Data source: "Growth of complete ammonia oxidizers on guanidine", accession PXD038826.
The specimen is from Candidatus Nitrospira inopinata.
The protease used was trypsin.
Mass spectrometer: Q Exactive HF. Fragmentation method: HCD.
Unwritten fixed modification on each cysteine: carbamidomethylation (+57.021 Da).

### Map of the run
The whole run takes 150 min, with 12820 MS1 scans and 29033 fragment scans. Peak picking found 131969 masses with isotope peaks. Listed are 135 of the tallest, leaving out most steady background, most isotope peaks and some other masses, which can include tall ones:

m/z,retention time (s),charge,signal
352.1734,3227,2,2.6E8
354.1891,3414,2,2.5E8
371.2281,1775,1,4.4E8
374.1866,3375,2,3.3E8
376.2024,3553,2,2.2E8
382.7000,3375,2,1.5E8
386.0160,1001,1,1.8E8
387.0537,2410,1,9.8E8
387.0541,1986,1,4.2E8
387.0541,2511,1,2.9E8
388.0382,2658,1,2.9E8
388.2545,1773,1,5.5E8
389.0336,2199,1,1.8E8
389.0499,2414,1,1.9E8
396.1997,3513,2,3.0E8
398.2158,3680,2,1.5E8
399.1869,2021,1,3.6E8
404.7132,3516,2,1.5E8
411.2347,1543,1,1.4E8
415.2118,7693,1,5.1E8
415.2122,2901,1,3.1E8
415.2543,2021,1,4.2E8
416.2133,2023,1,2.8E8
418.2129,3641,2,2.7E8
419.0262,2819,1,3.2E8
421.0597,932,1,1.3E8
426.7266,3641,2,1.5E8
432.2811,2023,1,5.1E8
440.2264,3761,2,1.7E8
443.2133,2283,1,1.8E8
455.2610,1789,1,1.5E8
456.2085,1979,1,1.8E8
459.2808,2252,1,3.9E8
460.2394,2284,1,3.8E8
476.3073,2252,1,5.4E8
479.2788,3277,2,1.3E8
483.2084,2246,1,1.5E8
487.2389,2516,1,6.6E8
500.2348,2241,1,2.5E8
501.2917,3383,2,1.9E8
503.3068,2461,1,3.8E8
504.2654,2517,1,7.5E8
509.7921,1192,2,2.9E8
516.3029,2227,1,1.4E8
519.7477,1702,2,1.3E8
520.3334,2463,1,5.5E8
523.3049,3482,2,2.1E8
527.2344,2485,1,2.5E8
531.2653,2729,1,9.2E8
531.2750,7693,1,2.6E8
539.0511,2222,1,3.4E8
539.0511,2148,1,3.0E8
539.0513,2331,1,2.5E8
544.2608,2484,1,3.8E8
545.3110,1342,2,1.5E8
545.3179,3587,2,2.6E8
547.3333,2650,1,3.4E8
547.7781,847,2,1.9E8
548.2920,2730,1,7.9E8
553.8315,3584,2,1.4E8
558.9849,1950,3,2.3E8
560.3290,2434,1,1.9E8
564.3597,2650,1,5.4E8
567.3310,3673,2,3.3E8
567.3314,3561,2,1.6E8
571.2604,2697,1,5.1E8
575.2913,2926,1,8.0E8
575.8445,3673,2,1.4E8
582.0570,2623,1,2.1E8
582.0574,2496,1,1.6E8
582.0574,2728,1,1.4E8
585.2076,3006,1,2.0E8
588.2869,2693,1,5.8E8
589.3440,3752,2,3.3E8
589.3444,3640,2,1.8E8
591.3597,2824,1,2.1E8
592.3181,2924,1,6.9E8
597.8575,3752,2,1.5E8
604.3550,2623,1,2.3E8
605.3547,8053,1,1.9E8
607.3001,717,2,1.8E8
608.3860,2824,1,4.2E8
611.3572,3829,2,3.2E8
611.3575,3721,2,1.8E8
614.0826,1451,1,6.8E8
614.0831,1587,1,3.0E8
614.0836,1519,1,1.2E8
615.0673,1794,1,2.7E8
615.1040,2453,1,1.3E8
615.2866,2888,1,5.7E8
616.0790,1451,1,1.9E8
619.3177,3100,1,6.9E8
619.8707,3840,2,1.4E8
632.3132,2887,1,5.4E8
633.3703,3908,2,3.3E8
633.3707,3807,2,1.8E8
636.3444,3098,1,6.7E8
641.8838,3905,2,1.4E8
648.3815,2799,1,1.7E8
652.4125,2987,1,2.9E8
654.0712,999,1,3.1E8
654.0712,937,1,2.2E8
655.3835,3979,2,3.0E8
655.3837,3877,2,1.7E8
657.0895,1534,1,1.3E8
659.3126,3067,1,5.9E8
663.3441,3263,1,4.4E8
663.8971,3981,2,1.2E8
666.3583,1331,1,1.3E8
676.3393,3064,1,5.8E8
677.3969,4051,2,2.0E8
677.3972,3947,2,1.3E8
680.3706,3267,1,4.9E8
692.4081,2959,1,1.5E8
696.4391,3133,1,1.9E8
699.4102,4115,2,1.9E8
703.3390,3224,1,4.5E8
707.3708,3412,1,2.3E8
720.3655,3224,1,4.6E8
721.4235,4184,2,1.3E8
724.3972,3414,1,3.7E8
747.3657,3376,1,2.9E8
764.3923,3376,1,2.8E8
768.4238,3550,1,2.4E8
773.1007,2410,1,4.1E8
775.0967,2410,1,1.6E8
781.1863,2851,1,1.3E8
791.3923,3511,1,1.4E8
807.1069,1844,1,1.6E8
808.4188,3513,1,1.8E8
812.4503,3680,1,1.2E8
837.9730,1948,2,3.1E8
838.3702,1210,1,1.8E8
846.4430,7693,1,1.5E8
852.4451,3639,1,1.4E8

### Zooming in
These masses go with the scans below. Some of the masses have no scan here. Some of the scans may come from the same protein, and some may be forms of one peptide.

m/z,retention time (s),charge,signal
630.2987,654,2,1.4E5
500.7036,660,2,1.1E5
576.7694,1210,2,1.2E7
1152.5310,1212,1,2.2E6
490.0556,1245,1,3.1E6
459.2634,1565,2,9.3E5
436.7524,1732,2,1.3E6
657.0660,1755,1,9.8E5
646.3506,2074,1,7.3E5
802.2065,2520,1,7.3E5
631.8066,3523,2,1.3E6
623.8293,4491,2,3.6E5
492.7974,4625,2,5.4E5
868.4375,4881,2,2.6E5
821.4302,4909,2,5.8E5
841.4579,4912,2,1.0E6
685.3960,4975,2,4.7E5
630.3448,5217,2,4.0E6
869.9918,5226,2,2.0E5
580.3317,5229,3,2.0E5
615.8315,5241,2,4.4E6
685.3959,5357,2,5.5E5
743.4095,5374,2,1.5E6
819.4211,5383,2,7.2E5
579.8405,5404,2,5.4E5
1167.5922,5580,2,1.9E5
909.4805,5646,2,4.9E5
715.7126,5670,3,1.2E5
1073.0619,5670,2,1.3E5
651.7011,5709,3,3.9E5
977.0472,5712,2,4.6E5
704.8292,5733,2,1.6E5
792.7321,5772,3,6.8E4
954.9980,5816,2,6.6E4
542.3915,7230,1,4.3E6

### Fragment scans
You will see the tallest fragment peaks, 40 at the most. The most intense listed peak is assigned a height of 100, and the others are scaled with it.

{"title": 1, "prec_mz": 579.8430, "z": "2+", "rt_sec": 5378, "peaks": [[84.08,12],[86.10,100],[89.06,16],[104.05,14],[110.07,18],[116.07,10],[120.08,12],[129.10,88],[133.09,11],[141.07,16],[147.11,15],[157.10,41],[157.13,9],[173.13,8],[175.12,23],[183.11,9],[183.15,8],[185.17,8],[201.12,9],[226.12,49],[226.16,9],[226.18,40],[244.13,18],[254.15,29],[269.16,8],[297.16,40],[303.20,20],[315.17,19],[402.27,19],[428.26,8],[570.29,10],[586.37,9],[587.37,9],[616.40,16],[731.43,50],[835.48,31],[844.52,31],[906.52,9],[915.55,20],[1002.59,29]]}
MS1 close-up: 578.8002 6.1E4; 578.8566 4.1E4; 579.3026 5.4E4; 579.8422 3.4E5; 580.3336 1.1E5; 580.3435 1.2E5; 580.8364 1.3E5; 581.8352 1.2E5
Suggested sequence: (+43.01)-LSAIDTIVGVK (probable)
Protein: 4-hydroxy-tetrahydrodipicolinate synthase (dapA, A0A0S4KSB5, Candidatus Nitrospira)
Explained peaks: 84.08 = imm(K-NH3) | 86.10 = imm(L/I) | 129.10 = a1 | 147.11 = y1 | 157.10 = b1 | 226.12 = b2-H2O | 244.13 = b2 | 297.16 = b3-H2O | 303.20 = y3 | 315.17 = b3 | 402.27 = y4 | 616.40 = y6 | 731.43 = y7 | 844.52 = y8 | 915.55 = y9 | 1002.59 = y10

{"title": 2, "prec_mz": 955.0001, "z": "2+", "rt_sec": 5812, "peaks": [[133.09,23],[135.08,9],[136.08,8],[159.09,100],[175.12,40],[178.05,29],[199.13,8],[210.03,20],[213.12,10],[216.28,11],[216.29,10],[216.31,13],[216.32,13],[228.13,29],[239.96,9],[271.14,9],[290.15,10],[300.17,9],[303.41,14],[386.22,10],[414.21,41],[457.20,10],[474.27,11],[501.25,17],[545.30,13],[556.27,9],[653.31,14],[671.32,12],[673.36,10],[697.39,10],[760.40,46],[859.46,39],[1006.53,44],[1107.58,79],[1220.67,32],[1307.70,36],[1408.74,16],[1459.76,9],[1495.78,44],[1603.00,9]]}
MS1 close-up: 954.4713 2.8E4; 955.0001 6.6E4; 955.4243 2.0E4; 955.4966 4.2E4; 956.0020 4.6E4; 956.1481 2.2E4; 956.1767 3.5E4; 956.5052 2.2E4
Suggested sequence: (+43.01)-ALWSTSLTFVSQAALDR (probable)
Protein: Urease subunit alpha (ureC, A0A0S4KV95, Candidatus Nitrospira)
Explained peaks: 159.09 = imm(W) | 175.12 = y1 | 228.13 = b2 | 271.14 = int. QAA | 290.15 = y2 | 300.17 = int. LW | 386.22 = a3 | 414.21 = b3 | 474.27 = y4 | 501.25 = b4 | 545.30 = y5 | 671.32 = b6-H2O | 673.36 = y6 | 760.40 = y7 | 859.46 = y8 | 1006.53 = y9 | 1107.58 = y10 | 1220.67 = y11 | 1307.70 = y12 | 1408.74 = y13 | 1495.78 = y14

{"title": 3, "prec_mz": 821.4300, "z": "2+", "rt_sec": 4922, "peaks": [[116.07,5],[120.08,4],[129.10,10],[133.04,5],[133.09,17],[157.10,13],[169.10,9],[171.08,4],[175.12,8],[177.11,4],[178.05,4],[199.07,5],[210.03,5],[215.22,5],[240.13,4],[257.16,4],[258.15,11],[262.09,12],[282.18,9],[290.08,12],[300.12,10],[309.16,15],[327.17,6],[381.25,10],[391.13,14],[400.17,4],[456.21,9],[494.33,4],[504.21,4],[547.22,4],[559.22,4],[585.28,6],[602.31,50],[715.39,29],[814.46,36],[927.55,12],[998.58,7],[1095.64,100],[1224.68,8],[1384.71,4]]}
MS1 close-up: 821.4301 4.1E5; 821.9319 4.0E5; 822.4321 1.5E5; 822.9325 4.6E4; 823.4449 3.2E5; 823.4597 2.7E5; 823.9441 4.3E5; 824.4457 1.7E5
Suggested sequence: (+43.01)-LTCEPAIVLPMAQR (probable)
Protein: Urease subunit alpha (ureC, A0A0S4KV95, Candidatus Nitrospira)
Explained peaks: 129.10 = a1 | 133.04 = imm(C(cam)) | 157.10 = b1 | 169.10 = int. PA | 175.12 = y1 | 240.13 = b2-H2O | 258.15 = b2 | 262.09 = int. TC | 282.18 = int. PAI | 290.08 = int. CE | 381.25 = int. PAIV | 391.13 = int. TCE | 400.17 = b3-H2O | 494.33 = int. PAIVL | 547.22 = b4 | 585.28 = y5-NH3 | 602.31 = y5 | 715.39 = y6 | 814.46 = y7 | 927.55 = y8 | 998.58 = y9 | 1095.64 = y10 | 1224.68 = y11 | 1384.71 = y12

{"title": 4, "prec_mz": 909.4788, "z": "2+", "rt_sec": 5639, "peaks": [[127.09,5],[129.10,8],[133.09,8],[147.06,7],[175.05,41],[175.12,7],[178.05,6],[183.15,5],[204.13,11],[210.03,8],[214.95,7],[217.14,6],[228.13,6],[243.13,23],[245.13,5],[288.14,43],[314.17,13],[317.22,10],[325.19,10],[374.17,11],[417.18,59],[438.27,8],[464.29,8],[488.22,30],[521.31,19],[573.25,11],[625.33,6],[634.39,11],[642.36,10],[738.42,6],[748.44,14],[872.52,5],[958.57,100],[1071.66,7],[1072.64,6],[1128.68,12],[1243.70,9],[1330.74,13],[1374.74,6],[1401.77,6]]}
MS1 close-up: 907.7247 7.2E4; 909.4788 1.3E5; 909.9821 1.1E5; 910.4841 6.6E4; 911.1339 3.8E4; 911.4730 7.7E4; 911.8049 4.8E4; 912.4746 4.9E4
Suggested sequence: (+43.01)-MLEASDGIPINLGFLGK (probable)
Protein: Urease subunit alpha (ureC, A0A0S4KV95, Candidatus Nitrospira)
Explained peaks: 129.10 = y1-H2O | 147.06 = a1 | 175.05 = b1 | 204.13 = y2 | 228.13 = int. IN | 243.13 = int. LE | 288.14 = b2 | 314.17 = int. LEA | 317.22 = y3 | 325.19 = int. PIN | 417.18 = b3 | 438.27 = int. IPIN | 464.29 = y4 | 488.22 = b4 | 521.31 = y5 | 634.39 = y6 | 642.36 = int. PINLGF | 748.44 = y7 | 958.57 = y9 | 1071.66 = y10 | 1128.68 = y11 | 1243.70 = y12 | 1330.74 = y13 | 1401.77 = y14

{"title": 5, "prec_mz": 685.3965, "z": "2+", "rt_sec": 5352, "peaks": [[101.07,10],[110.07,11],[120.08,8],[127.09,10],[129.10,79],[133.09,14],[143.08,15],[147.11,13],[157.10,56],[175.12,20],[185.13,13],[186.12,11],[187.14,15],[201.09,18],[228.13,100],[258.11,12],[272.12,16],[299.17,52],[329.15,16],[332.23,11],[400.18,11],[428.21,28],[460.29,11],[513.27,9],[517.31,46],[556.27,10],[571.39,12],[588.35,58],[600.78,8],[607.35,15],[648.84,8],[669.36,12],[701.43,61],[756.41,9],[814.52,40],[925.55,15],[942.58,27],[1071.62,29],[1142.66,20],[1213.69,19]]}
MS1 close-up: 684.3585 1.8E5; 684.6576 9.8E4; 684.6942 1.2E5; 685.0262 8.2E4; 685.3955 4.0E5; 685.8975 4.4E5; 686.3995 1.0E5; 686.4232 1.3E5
Suggested sequence: (+43.01)-IAAEQLLAGGAGKK (probable)
Protein: NmrA-like domain-containing protein (NITINOP_0176, A0A0S4KPC9, Candidatus Nitrospira)
Explained peaks: 101.07 = imm(Q) | 129.10 = a1 | 143.08 = int. AA | 147.11 = y1 | 157.10 = b1 | 185.13 = int. LA | 186.12 = int. GK | 201.09 = int. AE | 228.13 = b2 | 258.11 = int. EQ | 272.12 = int. AAE | 299.17 = b3 | 329.15 = int. AEQ | 332.23 = y3 | 400.18 = int. AAEQ | 428.21 = b4 | 460.29 = y5 | 517.31 = y6 | 556.27 = b5 | 588.35 = y7 | 607.35 = y13++ | 669.36 = b6 | 701.43 = y8 | 814.52 = y9 | 925.55 = y10-NH3 | 942.58 = y10 | 1071.62 = y11 | 1142.66 = y12 | 1213.69 = y13

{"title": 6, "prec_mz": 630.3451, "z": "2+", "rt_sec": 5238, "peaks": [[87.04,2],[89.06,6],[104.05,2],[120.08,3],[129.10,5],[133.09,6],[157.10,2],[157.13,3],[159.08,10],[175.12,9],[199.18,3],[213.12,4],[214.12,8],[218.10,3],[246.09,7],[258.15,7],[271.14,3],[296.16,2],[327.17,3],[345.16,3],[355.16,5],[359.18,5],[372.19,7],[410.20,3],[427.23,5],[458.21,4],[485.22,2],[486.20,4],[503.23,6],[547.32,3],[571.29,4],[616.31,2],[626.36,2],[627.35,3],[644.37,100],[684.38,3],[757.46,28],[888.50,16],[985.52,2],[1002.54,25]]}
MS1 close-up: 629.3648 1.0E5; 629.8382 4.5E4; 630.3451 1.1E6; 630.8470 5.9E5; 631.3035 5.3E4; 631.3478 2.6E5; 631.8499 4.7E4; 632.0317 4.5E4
Suggested sequence: TGVNMLPSTIAR (confident)
Protein: 4-hydroxy-tetrahydrodipicolinate synthase (dapA, A0A0S4KSB5, Candidatus Nitrospira)
Explained peaks: 104.05 = imm(M) | 129.10 = int. GV-CO | 157.10 = int. GV | 159.08 = b2 | 175.12 = y1 | 214.12 = int. VN | 218.10 = int. NM-CO | 246.09 = int. NM | 258.15 = b3 | 271.14 = int. GVN | 345.16 = int. VNM | 355.16 = b4-NH3 | 359.18 = int. NML | 372.19 = b4 | 485.22 = b5-H2O | 486.20 = b5-NH3 | 503.23 = b5 | 547.32 = y5 | 616.31 = b6 | 626.36 = y6-H2O | 627.35 = y6-NH3 | 644.37 = y6 | 757.46 = y7 | 888.50 = y8 | 985.52 = y9-NH3 | 1002.54 = y9

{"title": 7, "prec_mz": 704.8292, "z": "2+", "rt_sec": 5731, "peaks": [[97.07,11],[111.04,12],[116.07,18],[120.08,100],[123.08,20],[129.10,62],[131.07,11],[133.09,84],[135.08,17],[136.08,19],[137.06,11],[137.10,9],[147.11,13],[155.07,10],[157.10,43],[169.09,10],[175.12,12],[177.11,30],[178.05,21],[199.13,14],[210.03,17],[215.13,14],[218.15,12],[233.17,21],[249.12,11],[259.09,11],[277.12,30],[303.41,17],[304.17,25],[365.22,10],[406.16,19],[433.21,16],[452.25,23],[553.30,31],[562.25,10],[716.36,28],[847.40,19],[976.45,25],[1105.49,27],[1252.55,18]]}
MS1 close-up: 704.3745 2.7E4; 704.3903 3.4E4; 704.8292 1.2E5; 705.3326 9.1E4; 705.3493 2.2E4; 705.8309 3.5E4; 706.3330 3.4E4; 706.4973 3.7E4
Suggested sequence: (+43.01)-LFEEMYTSFAK (probable)
Protein: NmrA-like domain-containing protein (NITINOP_0176, A0A0S4KPC9, Candidatus Nitrospira)
Explained peaks: 120.08 = imm(F) | 129.10 = a1 | 136.08 = imm(Y) | 147.11 = y1 | 157.10 = b1 | 218.15 = y2 | 249.12 = int. FE-CO | 259.09 = int. EE | 277.12 = int. FE | 304.17 = b2 | 365.22 = y3 | 406.16 = int. FEE | 433.21 = b3 | 452.25 = y4 | 553.30 = y5 | 562.25 = b4 | 716.36 = y6 | 847.40 = y7 | 976.45 = y8 | 1105.49 = y9 | 1252.55 = y10

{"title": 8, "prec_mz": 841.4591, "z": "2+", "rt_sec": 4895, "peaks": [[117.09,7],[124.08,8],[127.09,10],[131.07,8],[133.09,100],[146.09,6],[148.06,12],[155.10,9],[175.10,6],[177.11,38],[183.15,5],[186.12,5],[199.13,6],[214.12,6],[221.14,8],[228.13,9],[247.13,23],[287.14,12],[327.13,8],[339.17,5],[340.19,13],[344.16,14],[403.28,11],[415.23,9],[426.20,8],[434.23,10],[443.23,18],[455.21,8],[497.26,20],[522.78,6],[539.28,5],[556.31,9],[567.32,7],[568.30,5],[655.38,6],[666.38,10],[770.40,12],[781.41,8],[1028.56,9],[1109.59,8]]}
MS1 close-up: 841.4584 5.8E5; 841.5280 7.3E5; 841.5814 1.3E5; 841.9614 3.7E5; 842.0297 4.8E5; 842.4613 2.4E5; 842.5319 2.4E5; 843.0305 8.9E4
Suggested sequence: (+43.01)-DKGVIVDPIELNVVE (possible); alternatively DK(+43.01)GVIVDPIELNVVE (possible)
The doubt is over which residue is modified.
Protein: NIL domain-containing protein (NITINOP_3045, A0A0S4KU97, Candidatus Nitrospira)
Explained peaks under the best match: 148.06 = y1 | 247.13 = y2 | 287.14 = b2 | 327.13 = b3-NH3 | 340.19 = int. PIE | 344.16 = b3 | 415.23 = a4 | 426.20 = b4-NH3 | 434.23 = b8++ | 443.23 = b4 | 455.21 = int. DPIE | 539.28 = b5-NH3 | 556.31 = b5 | 567.32 = int. PIELN | 655.38 = b6 | 666.38 = int. PIELNV | 770.40 = b7 | 1109.59 = b10

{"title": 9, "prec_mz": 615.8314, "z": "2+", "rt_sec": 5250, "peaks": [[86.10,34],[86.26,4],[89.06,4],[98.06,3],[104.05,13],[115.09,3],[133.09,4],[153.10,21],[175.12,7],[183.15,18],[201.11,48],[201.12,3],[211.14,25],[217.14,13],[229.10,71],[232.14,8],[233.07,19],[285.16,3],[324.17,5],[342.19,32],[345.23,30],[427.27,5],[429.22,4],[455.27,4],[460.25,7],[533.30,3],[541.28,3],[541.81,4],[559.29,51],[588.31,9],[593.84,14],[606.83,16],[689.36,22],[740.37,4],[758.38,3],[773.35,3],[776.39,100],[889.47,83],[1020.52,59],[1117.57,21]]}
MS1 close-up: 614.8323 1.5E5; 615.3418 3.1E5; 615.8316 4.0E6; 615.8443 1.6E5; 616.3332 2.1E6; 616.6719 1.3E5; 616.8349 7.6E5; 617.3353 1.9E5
Suggested sequence: IPMISTQDIGR (confident)
Protein: NmrA-like domain-containing protein (NITINOP_0176, A0A0S4KPC9, Candidatus Nitrospira)
Explained peaks: 86.10 = imm(L/I) | 104.05 = imm(M) | 175.12 = y1 | 183.15 = a2 | 201.11 = int. PM-CO | 201.12 = int. IS | 211.14 = b2 | 229.10 = int. PM | 232.14 = y2 | 324.17 = b3-H2O | 342.19 = b3 | 345.23 = y3 | 427.27 = a4 | 429.22 = int. PMIS | 455.27 = b4 | 460.25 = y4 | 559.29 = y10++ | 588.31 = y5 | 606.83 = precursor-H2O++ | 689.36 = y6 | 758.38 = y7-H2O | 776.39 = y7 | 889.47 = y8 | 1020.52 = y9 | 1117.57 = y10

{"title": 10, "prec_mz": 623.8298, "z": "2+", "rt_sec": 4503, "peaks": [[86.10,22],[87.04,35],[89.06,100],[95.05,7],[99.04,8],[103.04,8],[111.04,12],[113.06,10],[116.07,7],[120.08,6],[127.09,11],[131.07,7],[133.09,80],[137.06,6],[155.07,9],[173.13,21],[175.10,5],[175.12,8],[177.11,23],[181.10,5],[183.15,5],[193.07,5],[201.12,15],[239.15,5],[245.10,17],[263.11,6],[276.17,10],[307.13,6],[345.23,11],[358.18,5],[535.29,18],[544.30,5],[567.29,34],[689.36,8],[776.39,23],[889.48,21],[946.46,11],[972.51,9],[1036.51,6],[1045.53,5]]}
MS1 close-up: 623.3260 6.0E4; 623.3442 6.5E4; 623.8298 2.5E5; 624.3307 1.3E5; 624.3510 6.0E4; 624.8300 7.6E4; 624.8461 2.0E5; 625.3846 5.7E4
Against scan 9, the neutral mass is about 16.00 Da heavier. The peaks in common include that scan's y1, y3, y6, y7 and y8. Moved by the same mass, divided by the ion's charge: that scan's b3 to 358.18, y9 to 1036.51, y10++ to 567.29.
Suggested sequence: IPM(+15.99)ISTQDIGR (confident)
Protein: NmrA-like domain-containing protein (NITINOP_0176, A0A0S4KPC9, Candidatus Nitrospira)
Explained peaks: 86.10 = imm(L/I) | 175.12 = y1 | 183.15 = a2 | 345.23 = y3 | 358.18 = b3 | 535.29 = y10-CH4SO++ | 567.29 = y10++ | 689.36 = y6 | 776.39 = y7 | 889.48 = y8 | 972.51 = y9-CH4SO | 1036.51 = y9

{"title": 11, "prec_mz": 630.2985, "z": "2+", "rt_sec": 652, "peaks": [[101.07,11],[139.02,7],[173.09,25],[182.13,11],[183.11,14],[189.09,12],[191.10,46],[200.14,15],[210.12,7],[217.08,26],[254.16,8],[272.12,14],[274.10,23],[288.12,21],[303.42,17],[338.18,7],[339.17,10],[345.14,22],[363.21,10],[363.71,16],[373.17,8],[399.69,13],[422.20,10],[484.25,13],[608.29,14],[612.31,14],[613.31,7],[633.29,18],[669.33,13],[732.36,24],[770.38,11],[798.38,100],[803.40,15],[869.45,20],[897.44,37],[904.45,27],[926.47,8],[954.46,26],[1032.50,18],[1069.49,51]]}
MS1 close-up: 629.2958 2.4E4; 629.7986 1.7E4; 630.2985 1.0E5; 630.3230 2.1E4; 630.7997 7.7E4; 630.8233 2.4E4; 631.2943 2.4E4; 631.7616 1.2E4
Suggested sequence: RPTEQGEVGDTA (confident)
Protein: Enoyl-[acyl-carrier-protein] reductase [NADH] (fabI, A0A0S4KR41, Candidatus Nitrospira)
Explained peaks: 101.07 = imm(Q) | 173.09 = y2-H2O | 189.09 = int. DT-CO | 191.10 = y2 | 217.08 = int. DT | 254.16 = b2 | 272.12 = int. VGD | 274.10 = int. GDT | 288.12 = y3-H2O | 338.18 = b3-NH3 | 345.14 = y4-H2O | 373.17 = int. VGDT | 399.69 = b7++ | 484.25 = b4 | 612.31 = b5 | 669.33 = b6 | 770.38 = a7 | 798.38 = b7 | 869.45 = a8 | 897.44 = b8 | 926.47 = a9 | 954.46 = b9 | 1069.49 = b10

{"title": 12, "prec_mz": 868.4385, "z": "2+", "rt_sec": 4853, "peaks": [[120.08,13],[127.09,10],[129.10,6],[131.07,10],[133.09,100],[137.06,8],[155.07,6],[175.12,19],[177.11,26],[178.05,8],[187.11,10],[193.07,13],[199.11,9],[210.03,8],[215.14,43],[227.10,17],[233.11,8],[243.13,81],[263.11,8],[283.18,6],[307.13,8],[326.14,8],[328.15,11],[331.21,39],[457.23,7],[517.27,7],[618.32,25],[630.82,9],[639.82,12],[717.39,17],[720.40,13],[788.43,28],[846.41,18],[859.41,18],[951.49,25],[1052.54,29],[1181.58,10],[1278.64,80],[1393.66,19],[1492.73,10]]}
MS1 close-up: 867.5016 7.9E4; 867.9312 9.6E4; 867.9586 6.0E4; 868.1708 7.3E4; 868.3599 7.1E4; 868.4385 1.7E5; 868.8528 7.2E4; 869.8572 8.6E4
Suggested sequence: IEVDPETYAVTADGVR at M+1 (confident)
Protein: Urease subunit alpha (ureC, A0A0S4KV95, Candidatus Nitrospira)
Explained peaks: 175.12 = y1 | 199.11 = int. PE-CO | 215.14 = a2 | 227.10 = int. PE | 243.13 = b2 | 328.15 = int. PET | 331.21 = y3 | 457.23 = b4 | 517.27 = y5 | 618.32 = y6 | 630.82 = y12-H2O++ | 639.82 = y12++ | 717.39 = y7 | 788.43 = y8 | 951.49 = y9 | 1052.54 = y10 | 1181.58 = y11 | 1278.64 = y12 | 1393.66 = y13 | 1492.73 = y14

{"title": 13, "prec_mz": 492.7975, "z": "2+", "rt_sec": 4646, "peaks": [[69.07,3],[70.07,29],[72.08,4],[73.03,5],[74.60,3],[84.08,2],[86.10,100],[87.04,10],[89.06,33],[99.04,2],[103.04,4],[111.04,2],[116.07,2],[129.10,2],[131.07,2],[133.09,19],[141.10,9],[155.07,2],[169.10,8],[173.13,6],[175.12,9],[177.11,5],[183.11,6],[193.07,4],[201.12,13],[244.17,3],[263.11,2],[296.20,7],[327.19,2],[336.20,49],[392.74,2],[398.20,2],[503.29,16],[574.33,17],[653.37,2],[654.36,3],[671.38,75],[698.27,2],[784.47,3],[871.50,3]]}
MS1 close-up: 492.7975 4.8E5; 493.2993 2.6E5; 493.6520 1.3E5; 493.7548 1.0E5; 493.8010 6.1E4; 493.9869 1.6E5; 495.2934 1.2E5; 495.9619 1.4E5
Suggested sequence: LSIPAGTAVR (confident)
Protein: Urease subunit beta (ureB, A0A0S4KYM1, Candidatus Nitrospira)
Explained peaks: 70.07 = imm(P) | 72.08 = imm(V) | 86.10 = imm(L/I) | 141.10 = int. PA-CO | 169.10 = int. PA | 173.13 = a2 | 175.12 = y1 | 183.11 = b2-H2O | 201.12 = b2 | 296.20 = b3-H2O | 327.19 = y7-H2O++ | 336.20 = y7++ | 392.74 = y8++ | 398.20 = int. PAGTA | 503.29 = y5 | 574.33 = y6 | 653.37 = y7-H2O | 654.36 = y7-NH3 | 671.38 = y7 | 784.47 = y8 | 871.50 = y9

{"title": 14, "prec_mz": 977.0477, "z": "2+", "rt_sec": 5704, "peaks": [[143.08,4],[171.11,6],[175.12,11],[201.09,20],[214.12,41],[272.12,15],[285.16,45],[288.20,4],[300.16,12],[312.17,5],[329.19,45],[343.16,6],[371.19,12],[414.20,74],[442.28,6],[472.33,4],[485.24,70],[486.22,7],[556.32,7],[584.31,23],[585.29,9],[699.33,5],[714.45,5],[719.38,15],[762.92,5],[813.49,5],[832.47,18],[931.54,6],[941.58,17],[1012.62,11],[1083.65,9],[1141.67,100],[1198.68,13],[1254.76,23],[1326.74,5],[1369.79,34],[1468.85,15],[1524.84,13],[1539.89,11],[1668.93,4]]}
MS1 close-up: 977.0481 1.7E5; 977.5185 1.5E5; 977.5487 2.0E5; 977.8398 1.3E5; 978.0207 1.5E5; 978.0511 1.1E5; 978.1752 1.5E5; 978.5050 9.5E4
Suggested sequence: (+43.01)-AVAEAVDLPLVLYNIPGR (probable)
Protein: 4-hydroxy-tetrahydrodipicolinate synthase (dapA, A0A0S4KSB5, Candidatus Nitrospira)
Explained peaks: 171.11 = int. VA | 175.12 = y1 | 201.09 = int. AE | 214.12 = b2 | 272.12 = int. AEA | 285.16 = b3 | 300.16 = int. VAE | 312.17 = y3-NH3 | 329.19 = y3 | 371.19 = int. VAEA | 414.20 = b4 | 442.28 = y4 | 485.24 = b5 | 556.32 = y5 | 584.31 = b6 | 699.33 = b7 | 719.38 = y6 | 832.47 = y7 | 931.54 = y8 | 1141.67 = y10 | 1254.76 = y11 | 1369.79 = y12 | 1468.85 = y13 | 1539.89 = y14 | 1668.93 = y15

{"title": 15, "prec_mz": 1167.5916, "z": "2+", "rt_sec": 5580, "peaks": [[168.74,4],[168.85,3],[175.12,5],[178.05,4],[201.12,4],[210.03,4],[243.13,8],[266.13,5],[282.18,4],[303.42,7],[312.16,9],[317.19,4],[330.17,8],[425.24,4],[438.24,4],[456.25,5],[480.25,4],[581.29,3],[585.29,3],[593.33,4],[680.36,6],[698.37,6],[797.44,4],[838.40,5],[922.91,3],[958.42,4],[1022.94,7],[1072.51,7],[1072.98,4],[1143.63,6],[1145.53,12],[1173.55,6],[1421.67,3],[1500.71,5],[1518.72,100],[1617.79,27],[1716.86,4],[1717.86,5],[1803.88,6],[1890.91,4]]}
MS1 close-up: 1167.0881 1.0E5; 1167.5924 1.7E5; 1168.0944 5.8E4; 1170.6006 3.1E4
Suggested sequence: LESLSSVVPTFTSFGFSTEAAR at M+1 (confident)
Protein: NmrA-like domain-containing protein (NITINOP_0176, A0A0S4KPC9, Candidatus Nitrospira)
Explained peaks: 175.12 = y1 | 201.12 = int. SL | 243.13 = b2 | 312.16 = b3-H2O | 317.19 = y3 | 330.17 = b3 | 425.24 = b4-H2O | 698.37 = b7-H2O | 797.44 = b8-H2O | 838.40 = y8 | 1072.51 = y10 | 1173.55 = y11 | 1421.67 = y13 | 1500.71 = y14-H2O | 1518.72 = y14 | 1617.79 = y15 | 1716.86 = y16 | 1717.86 = y16 iso1 | 1803.88 = y17 | 1890.91 = y18

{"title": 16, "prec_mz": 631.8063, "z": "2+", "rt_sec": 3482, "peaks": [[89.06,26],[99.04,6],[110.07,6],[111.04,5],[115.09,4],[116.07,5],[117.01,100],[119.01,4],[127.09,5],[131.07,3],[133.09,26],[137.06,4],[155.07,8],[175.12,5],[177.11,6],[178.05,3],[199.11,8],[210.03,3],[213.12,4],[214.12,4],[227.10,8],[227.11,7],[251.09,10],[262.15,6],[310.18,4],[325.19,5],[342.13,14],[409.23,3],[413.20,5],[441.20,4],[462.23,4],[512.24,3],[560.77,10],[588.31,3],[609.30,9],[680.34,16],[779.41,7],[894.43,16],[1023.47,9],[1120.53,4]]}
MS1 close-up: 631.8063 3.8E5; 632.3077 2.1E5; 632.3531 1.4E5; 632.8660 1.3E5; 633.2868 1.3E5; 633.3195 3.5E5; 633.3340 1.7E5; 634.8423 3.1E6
Suggested sequence: (+43.01)-VPEDVAFAESR (probable)
Protein: Urease subunit alpha (ureC, A0A0S4KV95, Candidatus Nitrospira)
Explained peaks: 115.09 = a1 | 175.12 = y1 | 262.15 = y2 | 342.13 = int. PED | 441.20 = int. PEDV | 462.23 = y4 | 512.24 = int. PEDVA | 560.77 = y10++ | 609.30 = y5 | 680.34 = y6 | 779.41 = y7 | 894.43 = y8 | 1023.47 = y9 | 1120.53 = y10

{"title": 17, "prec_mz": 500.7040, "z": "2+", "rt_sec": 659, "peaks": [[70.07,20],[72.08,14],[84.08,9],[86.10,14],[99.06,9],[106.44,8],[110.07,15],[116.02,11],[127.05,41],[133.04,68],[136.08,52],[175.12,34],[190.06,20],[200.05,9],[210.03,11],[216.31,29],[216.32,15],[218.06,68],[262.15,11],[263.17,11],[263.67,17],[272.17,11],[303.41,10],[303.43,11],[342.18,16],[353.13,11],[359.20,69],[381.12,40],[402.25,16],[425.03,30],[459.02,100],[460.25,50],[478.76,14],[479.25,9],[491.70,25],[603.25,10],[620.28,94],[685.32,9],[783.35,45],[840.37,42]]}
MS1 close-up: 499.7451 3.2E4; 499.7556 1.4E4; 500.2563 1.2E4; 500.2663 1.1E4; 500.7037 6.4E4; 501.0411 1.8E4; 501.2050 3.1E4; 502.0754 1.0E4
Suggested sequence: CGYCTPSR (confident)
Protein: ACT domain-containing protein (NITINOP_2055, A0A0S4KRD6, Candidatus Nitrospira)
Explained peaks: 70.07 = imm(P) | 133.04 = a1 | 136.08 = imm(Y) | 175.12 = y1 | 190.06 = a2 | 200.05 = b2-H2O | 218.06 = b2 | 262.15 = y2 | 342.18 = y3-NH3 | 353.13 = a3 | 359.20 = y3 | 381.12 = b3 | 460.25 = y4 | 491.70 = precursor-H2O++ | 603.25 = y5-NH3 | 620.28 = y5 | 783.35 = y6 | 840.37 = y7

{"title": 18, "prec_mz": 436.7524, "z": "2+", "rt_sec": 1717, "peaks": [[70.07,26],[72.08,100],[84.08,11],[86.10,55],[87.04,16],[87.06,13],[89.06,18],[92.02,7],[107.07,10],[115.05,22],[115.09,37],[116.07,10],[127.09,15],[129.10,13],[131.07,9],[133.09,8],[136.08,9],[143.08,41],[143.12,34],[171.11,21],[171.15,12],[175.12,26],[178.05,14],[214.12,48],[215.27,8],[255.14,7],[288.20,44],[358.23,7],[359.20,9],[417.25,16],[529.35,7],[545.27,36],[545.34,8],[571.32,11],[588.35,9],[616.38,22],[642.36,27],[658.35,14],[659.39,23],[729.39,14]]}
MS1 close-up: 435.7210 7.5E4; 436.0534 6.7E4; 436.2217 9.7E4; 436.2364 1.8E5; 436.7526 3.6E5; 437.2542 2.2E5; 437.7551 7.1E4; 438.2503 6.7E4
Suggested sequence: (+43.01)-AVAGLRDK (unlikely)
Protein: NIL domain-containing protein (NITINOP_3045, A0A0S4KU97, Candidatus Nitrospira), if the peptide is right
Explained peaks: 72.08 = imm(V) | 84.08 = imm(K-NH3) | 86.10 = imm(L/I) | 87.06 = a1 | 115.05 = b1 | 129.10 = y1-H2O | 214.12 = b2 | 571.32 = y5-NH3 | 588.35 = y5 | 642.36 = y6-NH3 | 659.39 = y6

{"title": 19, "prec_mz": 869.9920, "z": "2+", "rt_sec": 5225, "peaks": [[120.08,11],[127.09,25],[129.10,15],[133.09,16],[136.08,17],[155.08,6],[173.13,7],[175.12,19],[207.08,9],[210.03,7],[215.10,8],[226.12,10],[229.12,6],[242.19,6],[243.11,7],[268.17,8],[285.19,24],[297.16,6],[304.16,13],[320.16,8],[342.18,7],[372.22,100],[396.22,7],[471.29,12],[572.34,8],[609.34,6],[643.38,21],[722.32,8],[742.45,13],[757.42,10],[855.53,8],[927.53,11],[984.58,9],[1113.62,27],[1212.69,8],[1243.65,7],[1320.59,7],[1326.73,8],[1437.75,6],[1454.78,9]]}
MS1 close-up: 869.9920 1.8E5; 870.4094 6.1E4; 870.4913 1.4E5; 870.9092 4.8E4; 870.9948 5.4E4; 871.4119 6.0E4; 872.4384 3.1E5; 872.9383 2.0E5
Suggested sequence: LK(+43.01)QNVEELVATVPGAK (probable); alternatively (+43.01)-LKQNVEELVATVPGAK (unlikely)
The doubt is over which residue is modified.
Protein: Enoyl-[acyl-carrier-protein] reductase [NADH] (fabI, A0A0S4KR41, Candidatus Nitrospira)
Explained peaks under the best match: 127.09 = int. PG-CO | 129.10 = y1-H2O | 155.08 = int. PG | 226.12 = int. PGA | 229.12 = int. VE | 243.11 = int. QN | 268.17 = b2-NH3 | 285.19 = b2 | 342.18 = int. QNV | 372.22 = y4 | 396.22 = b3-NH3 | 471.29 = y5 | 572.34 = y6 | 609.34 = b5-NH3 | 643.38 = y7 | 742.45 = y8 | 855.53 = y9 | 984.58 = y10 | 1113.62 = y11 | 1212.69 = y12 | 1326.73 = y13 | 1437.75 = y14-NH3 | 1454.78 = y14

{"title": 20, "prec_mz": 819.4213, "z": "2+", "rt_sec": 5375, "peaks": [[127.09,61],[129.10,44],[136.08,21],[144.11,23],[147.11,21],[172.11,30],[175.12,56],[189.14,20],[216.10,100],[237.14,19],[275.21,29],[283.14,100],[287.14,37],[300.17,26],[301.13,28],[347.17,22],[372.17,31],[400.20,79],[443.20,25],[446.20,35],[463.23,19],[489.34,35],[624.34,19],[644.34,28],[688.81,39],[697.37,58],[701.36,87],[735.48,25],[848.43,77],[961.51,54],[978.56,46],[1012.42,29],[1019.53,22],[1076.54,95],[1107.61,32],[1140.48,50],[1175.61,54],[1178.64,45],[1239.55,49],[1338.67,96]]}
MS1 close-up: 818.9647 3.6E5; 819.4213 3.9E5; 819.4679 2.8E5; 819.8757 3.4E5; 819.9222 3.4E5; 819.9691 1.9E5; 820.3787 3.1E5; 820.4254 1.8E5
Suggested sequence: (+43.01)-KQYVDLFGPTVGDR (possible); alternatively K(+43.01)QYVDLFGPTVGDR (possible)
The doubt is over which residue is modified.
Protein: Urease subunit alpha (ureC, A0A0S4KV95, Candidatus Nitrospira)
Explained peaks under the best match: 136.08 = imm(Y) | 144.11 = a1 | 172.11 = b1 | 175.12 = y1 | 283.14 = b2-NH3 | 300.17 = b2 | 347.17 = y3 | 446.20 = b3-NH3 | 463.23 = b3 | 644.34 = y6 | 701.36 = y7 | 848.43 = y8 | 961.51 = y9 | 1076.54 = y10 | 1175.61 = y11 | 1338.67 = y12

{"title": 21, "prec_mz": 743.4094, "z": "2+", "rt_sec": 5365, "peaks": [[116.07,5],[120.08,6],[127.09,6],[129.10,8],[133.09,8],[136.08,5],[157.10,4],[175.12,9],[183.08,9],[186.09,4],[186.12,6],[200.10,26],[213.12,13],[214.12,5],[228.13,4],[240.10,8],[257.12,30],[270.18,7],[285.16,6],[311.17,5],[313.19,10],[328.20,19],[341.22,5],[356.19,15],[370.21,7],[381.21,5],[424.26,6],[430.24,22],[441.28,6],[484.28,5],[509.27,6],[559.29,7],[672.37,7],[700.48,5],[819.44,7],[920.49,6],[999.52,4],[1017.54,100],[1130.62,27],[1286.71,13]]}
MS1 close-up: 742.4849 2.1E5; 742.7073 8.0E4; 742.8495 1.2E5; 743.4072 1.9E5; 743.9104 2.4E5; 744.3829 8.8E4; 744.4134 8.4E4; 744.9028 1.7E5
Suggested sequence: AQGVLPTFIEPSAR (confident)
Protein: NmrA-like domain-containing protein (NITINOP_0176, A0A0S4KPC9, Candidatus Nitrospira)
Explained peaks: 120.08 = imm(F) | 129.10 = int. GV-CO | 157.10 = int. GV | 175.12 = y1 | 183.08 = b2-NH3 | 186.09 = int. QG | 200.10 = b2 | 240.10 = b3-NH3 | 257.12 = b3 | 270.18 = int. GVL | 285.16 = int. QGV | 328.20 = a4 | 356.19 = b4 | 430.24 = y4 | 509.27 = y9++ | 559.29 = y5 | 672.37 = y6 | 819.44 = y7 | 920.49 = y8 | 999.52 = y9-H2O | 1017.54 = y9 | 1130.62 = y10 | 1286.71 = y12

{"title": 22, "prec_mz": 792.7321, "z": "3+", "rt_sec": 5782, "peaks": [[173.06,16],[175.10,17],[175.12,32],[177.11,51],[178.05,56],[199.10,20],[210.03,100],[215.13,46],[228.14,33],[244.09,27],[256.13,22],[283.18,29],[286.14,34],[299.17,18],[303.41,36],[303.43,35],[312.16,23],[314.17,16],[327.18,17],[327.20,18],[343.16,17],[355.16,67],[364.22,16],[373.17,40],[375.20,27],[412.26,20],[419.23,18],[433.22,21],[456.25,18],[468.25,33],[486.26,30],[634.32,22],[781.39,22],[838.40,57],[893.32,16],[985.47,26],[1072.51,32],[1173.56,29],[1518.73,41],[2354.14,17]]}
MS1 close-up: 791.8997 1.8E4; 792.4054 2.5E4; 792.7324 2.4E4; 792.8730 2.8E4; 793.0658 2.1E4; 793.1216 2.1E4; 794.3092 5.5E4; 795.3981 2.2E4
Suggested sequence: (+43.01)-LESLSSVVPTFTSFGFSTEAAR (probable)
Protein: NmrA-like domain-containing protein (NITINOP_0176, A0A0S4KPC9, Candidatus Nitrospira)
Explained peaks: 175.12 = y1 | 286.14 = b2 | 355.16 = b3-H2O | 373.17 = b3 | 468.25 = b4-H2O | 486.26 = b4 | 634.32 = y6 | 781.39 = y7 | 838.40 = y8 | 985.47 = y9 | 1072.51 = y10 | 1173.56 = y11 | 1518.73 = y14

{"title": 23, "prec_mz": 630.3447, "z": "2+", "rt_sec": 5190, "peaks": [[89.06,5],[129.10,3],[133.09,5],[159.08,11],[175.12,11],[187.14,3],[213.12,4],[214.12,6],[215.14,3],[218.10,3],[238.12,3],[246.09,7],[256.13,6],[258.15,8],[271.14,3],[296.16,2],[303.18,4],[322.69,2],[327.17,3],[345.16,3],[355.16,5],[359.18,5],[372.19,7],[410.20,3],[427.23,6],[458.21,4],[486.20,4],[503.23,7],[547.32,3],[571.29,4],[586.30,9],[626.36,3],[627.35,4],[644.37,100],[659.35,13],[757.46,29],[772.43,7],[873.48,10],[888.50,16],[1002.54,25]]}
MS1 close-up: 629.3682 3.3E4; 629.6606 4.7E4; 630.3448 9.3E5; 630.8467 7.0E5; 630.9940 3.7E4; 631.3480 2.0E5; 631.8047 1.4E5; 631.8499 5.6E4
Same precursor as scan 6. Recurring here: scan 6's b4, b5, y1, y5, y6, y7, y8 and y9.
Suggested sequence: TGVNMLPSTIAR (confident)
Protein: 4-hydroxy-tetrahydrodipicolinate synthase (dapA, A0A0S4KSB5, Candidatus Nitrospira)
Explained peaks: 159.08 = b2 | 175.12 = y1 | 187.14 = int. TI-CO | 214.12 = int. VN | 215.14 = int. TI | 218.10 = int. NM-CO | 246.09 = int. NM | 258.15 = b3 | 271.14 = int. GVN | 322.69 = y6++ | 345.16 = int. VNM | 355.16 = b4-NH3 | 359.18 = int. NML | 372.19 = b4 | 486.20 = b5-NH3 | 503.23 = b5 | 547.32 = y5 | 626.36 = y6-H2O | 627.35 = y6-NH3 | 644.37 = y6 | 757.46 = y7 | 888.50 = y8 | 1002.54 = y9

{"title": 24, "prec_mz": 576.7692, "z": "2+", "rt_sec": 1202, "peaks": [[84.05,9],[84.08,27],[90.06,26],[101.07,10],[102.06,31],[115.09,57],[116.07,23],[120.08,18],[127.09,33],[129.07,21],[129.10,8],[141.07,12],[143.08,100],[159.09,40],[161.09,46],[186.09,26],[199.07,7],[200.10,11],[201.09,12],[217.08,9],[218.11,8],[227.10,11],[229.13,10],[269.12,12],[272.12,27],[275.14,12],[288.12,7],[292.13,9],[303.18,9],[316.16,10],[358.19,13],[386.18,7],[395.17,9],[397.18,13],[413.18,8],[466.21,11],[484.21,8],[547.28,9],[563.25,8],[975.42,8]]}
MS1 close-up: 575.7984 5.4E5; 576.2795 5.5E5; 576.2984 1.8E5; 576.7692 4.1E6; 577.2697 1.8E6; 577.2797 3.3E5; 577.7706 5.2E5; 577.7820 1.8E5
Suggested sequence: AAESGFSGK(+43.01)GGAA (probable)
Protein: Urease subunit beta (ureB, A0A0S4KYM1, Candidatus Nitrospira)
Explained peaks: 84.05 = imm(E-H2O) | 90.06 = y1 | 101.07 = int. GA-CO | 102.06 = imm(E) | 115.09 = a2 | 120.08 = imm(F) | 129.07 = int. GA | 143.08 = b2 | 161.09 = y2 | 186.09 = int. GGA | 199.07 = int. ES-H2O | 200.10 = y3-H2O | 201.09 = int. AE | 217.08 = int. ES | 218.11 = y3 | 229.13 = int. GK(+43.01) | 272.12 = b3 | 275.14 = y4 | 288.12 = int. AES | 292.13 = int. SGF | 316.16 = int. SGK(+43.01) | 563.25 = b6 | 975.42 = b11-NH3

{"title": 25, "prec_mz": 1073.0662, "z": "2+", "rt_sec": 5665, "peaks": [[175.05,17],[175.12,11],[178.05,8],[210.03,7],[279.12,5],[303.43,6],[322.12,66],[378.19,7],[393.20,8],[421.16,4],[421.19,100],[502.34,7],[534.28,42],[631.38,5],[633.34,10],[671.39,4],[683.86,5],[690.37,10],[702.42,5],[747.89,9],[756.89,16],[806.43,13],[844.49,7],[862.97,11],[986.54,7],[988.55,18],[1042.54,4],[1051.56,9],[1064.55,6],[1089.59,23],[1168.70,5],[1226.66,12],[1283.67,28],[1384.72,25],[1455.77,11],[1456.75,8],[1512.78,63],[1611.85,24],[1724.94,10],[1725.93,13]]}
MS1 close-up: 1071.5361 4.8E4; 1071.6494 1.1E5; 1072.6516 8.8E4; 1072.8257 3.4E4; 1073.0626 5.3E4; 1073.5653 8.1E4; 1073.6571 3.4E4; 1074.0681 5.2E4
Suggested sequence: (+43.01)-MFVLVGATGHTGSAAAETLLR (probable)
Protein: NmrA-like domain-containing protein (NITINOP_0176, A0A0S4KPC9, Candidatus Nitrospira)
Explained peaks: 175.05 = b1 | 175.12 = y1 | 322.12 = b2 | 393.20 = a3 | 421.19 = b3 | 502.34 = y4 | 534.28 = b4 | 631.38 = y5 | 633.34 = b5 | 683.86 = y14-H2O++ | 690.37 = b6 | 702.42 = y6 | 747.89 = y16-H2O++ | 756.89 = y16++ | 806.43 = y17++ | 844.49 = y8 | 862.97 = y18++ | 988.55 = y10 | 1064.55 = precursor-NH3++ | 1089.59 = y11 | 1226.66 = y12 | 1283.67 = y13 | 1384.72 = y14 | 1455.77 = y15 | 1512.78 = y16 | 1611.85 = y17 | 1724.94 = y18 | 1725.93 = y18 iso1

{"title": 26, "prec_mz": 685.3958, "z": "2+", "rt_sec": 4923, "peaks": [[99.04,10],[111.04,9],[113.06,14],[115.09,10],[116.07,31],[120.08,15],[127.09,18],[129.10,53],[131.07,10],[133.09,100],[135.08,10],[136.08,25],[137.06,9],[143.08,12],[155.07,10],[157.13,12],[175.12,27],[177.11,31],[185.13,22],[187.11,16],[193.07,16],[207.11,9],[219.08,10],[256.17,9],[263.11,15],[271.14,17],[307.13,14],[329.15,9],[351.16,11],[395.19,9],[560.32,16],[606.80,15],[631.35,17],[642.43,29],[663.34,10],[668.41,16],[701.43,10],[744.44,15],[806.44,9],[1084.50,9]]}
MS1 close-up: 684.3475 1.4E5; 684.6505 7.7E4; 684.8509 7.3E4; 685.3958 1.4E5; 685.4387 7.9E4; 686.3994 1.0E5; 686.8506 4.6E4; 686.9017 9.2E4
Suggested sequence: IAAEQLLAGGAGK(+43.01)K (unlikely)
Protein: NmrA-like domain-containing protein (NITINOP_0176, A0A0S4KPC9, Candidatus Nitrospira), if the peptide is right
Explained peaks: 129.10 = y1-H2O | 157.13 = a2 | 185.13 = b2 | 256.17 = b3 | 560.32 = y6 | 631.35 = y7 | 744.44 = y8

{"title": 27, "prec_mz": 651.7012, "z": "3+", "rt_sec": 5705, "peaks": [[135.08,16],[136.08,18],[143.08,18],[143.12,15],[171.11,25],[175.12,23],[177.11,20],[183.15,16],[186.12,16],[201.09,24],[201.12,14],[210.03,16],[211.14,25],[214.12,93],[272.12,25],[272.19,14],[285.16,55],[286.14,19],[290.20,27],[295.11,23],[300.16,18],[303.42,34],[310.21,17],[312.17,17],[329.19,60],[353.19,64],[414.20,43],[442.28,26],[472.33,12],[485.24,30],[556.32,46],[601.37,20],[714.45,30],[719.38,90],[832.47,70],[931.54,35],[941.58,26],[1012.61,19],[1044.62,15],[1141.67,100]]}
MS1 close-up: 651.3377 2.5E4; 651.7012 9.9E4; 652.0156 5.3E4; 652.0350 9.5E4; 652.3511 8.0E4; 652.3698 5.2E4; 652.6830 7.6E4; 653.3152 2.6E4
Same neutral mass as scan 14, at another charge and at about the same time. The peaks in common include that scan's y1, y3, y4, y5, y6, y7, y8 and y10.
Suggested sequence: (+43.01)-AVAEAVDLPLVLYNIPGR (probable)
Protein: 4-hydroxy-tetrahydrodipicolinate synthase (dapA, A0A0S4KSB5, Candidatus Nitrospira)
Explained peaks: 136.08 = imm(Y) | 143.12 = int. VA-CO | 171.11 = int. VA | 175.12 = y1 | 183.15 = int. LP-CO | 186.12 = a2 | 201.09 = int. AE | 211.14 = int. LP | 214.12 = b2 | 272.12 = int. AEA | 285.16 = b3 | 286.14 = int. AVD | 300.16 = int. VAE | 310.21 = int. PLV | 312.17 = y3-NH3 | 329.19 = y3 | 414.20 = b4 | 442.28 = y4 | 485.24 = b5 | 556.32 = y5 | 719.38 = y6 | 832.47 = y7 | 931.54 = y8 | 1044.62 = y9 | 1141.67 = y10

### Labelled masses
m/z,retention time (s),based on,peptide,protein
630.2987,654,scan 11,RPTEQGEVGDTA,fabI
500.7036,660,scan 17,CGYCTPSR,ACT domain-containing protein (A0A0S4KRD6)
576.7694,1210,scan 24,AAESGFSGK(+43.01)GGAA,ureB
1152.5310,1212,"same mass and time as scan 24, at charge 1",AAESGFSGK(+43.01)GGAA,ureB
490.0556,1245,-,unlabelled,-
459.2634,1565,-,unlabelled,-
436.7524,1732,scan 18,(+43.01)-AVAGLRDK (only a guess),"NIL domain-containing protein (A0A0S4KU97), if the peptide is right"
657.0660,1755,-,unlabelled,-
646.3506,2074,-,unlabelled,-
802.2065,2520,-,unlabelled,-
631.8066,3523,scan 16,(+43.01)-VPEDVAFAESR,ureC
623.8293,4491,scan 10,IPM(+15.99)ISTQDIGR,NmrA-like domain-containing protein (A0A0S4KPC9)
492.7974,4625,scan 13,LSIPAGTAVR,ureB
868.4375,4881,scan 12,IEVDPETYAVTADGVR at M+1,ureC
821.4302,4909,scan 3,(+43.01)-LTCEPAIVLPMAQR,ureC
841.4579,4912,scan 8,(+43.01)-DKGVIVDPIELNVVE (site uncertain),NIL domain-containing protein (A0A0S4KU97)
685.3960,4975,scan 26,IAAEQLLAGGAGK(+43.01)K (only a guess),"NmrA-like domain-containing protein (A0A0S4KPC9), if the peptide is right"
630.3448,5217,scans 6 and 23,TGVNMLPSTIAR,dapA
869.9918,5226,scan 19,LK(+43.01)QNVEELVATVPGAK (site uncertain),fabI
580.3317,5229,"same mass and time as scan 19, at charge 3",LK(+43.01)QNVEELVATVPGAK (site uncertain),fabI
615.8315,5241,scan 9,IPMISTQDIGR,NmrA-like domain-containing protein (A0A0S4KPC9)
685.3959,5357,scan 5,(+43.01)-IAAEQLLAGGAGKK,NmrA-like domain-containing protein (A0A0S4KPC9)
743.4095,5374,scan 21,AQGVLPTFIEPSAR,NmrA-like domain-containing protein (A0A0S4KPC9)
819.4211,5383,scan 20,(+43.01)-KQYVDLFGPTVGDR (site uncertain),ureC
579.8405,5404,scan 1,(+43.01)-LSAIDTIVGVK,dapA
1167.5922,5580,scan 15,LESLSSVVPTFTSFGFSTEAAR at M+1,NmrA-like domain-containing protein (A0A0S4KPC9)
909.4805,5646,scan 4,(+43.01)-MLEASDGIPINLGFLGK,ureC
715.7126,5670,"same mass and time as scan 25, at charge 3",(+43.01)-MFVLVGATGHTGSAAAETLLR,NmrA-like domain-containing protein (A0A0S4KPC9)
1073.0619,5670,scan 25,(+43.01)-MFVLVGATGHTGSAAAETLLR,NmrA-like domain-containing protein (A0A0S4KPC9)
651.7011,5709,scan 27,(+43.01)-AVAEAVDLPLVLYNIPGR,dapA
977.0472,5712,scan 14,(+43.01)-AVAEAVDLPLVLYNIPGR,dapA
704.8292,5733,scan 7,(+43.01)-LFEEMYTSFAK,NmrA-like domain-containing protein (A0A0S4KPC9)
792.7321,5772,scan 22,(+43.01)-LESLSSVVPTFTSFGFSTEAAR,NmrA-like domain-containing protein (A0A0S4KPC9)
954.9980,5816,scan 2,(+43.01)-ALWSTSLTFVSQAALDR,ureC
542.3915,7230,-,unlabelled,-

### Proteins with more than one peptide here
- Scans 1, 6, 14, 23 and 27: 3 peptides of 4-hydroxy-tetrahydrodipicolinate synthase (dapA, A0A0S4KSB5, Candidatus Nitrospira). These scans cover residues 120-160 of its 290 residues.
- Scans 2, 3, 4, 12, 16 and 20: 6 peptides of Urease subunit alpha (ureC, A0A0S4KV95, Candidatus Nitrospira). These scans cover residues 6-19, 183-199, 329-339, 490-506 and 541-570 of its 574 residues.
- Scans 5, 7, 9, 10, 15, 21, 22 and 25: 6 peptides of NmrA-like domain-containing protein (NITINOP_0176, A0A0S4KPC9, Candidatus Nitrospira). These scans cover residues 1-21, 158-196 and 227-259 of its 285 residues. Scan 26 may belong here too.
- Scans 11 and 19: 2 peptides of Enoyl-[acyl-carrier-protein] reductase [NADH] (fabI, A0A0S4KR41, Candidatus Nitrospira). These scans cover residues 43-58 and 216-227 of its 259 residues.
- Scans 13 and 24: 2 peptides of Urease subunit beta (ureB, A0A0S4KYM1, Candidatus Nitrospira). These scans cover residues 91-100 and 144-156 of its 156 residues.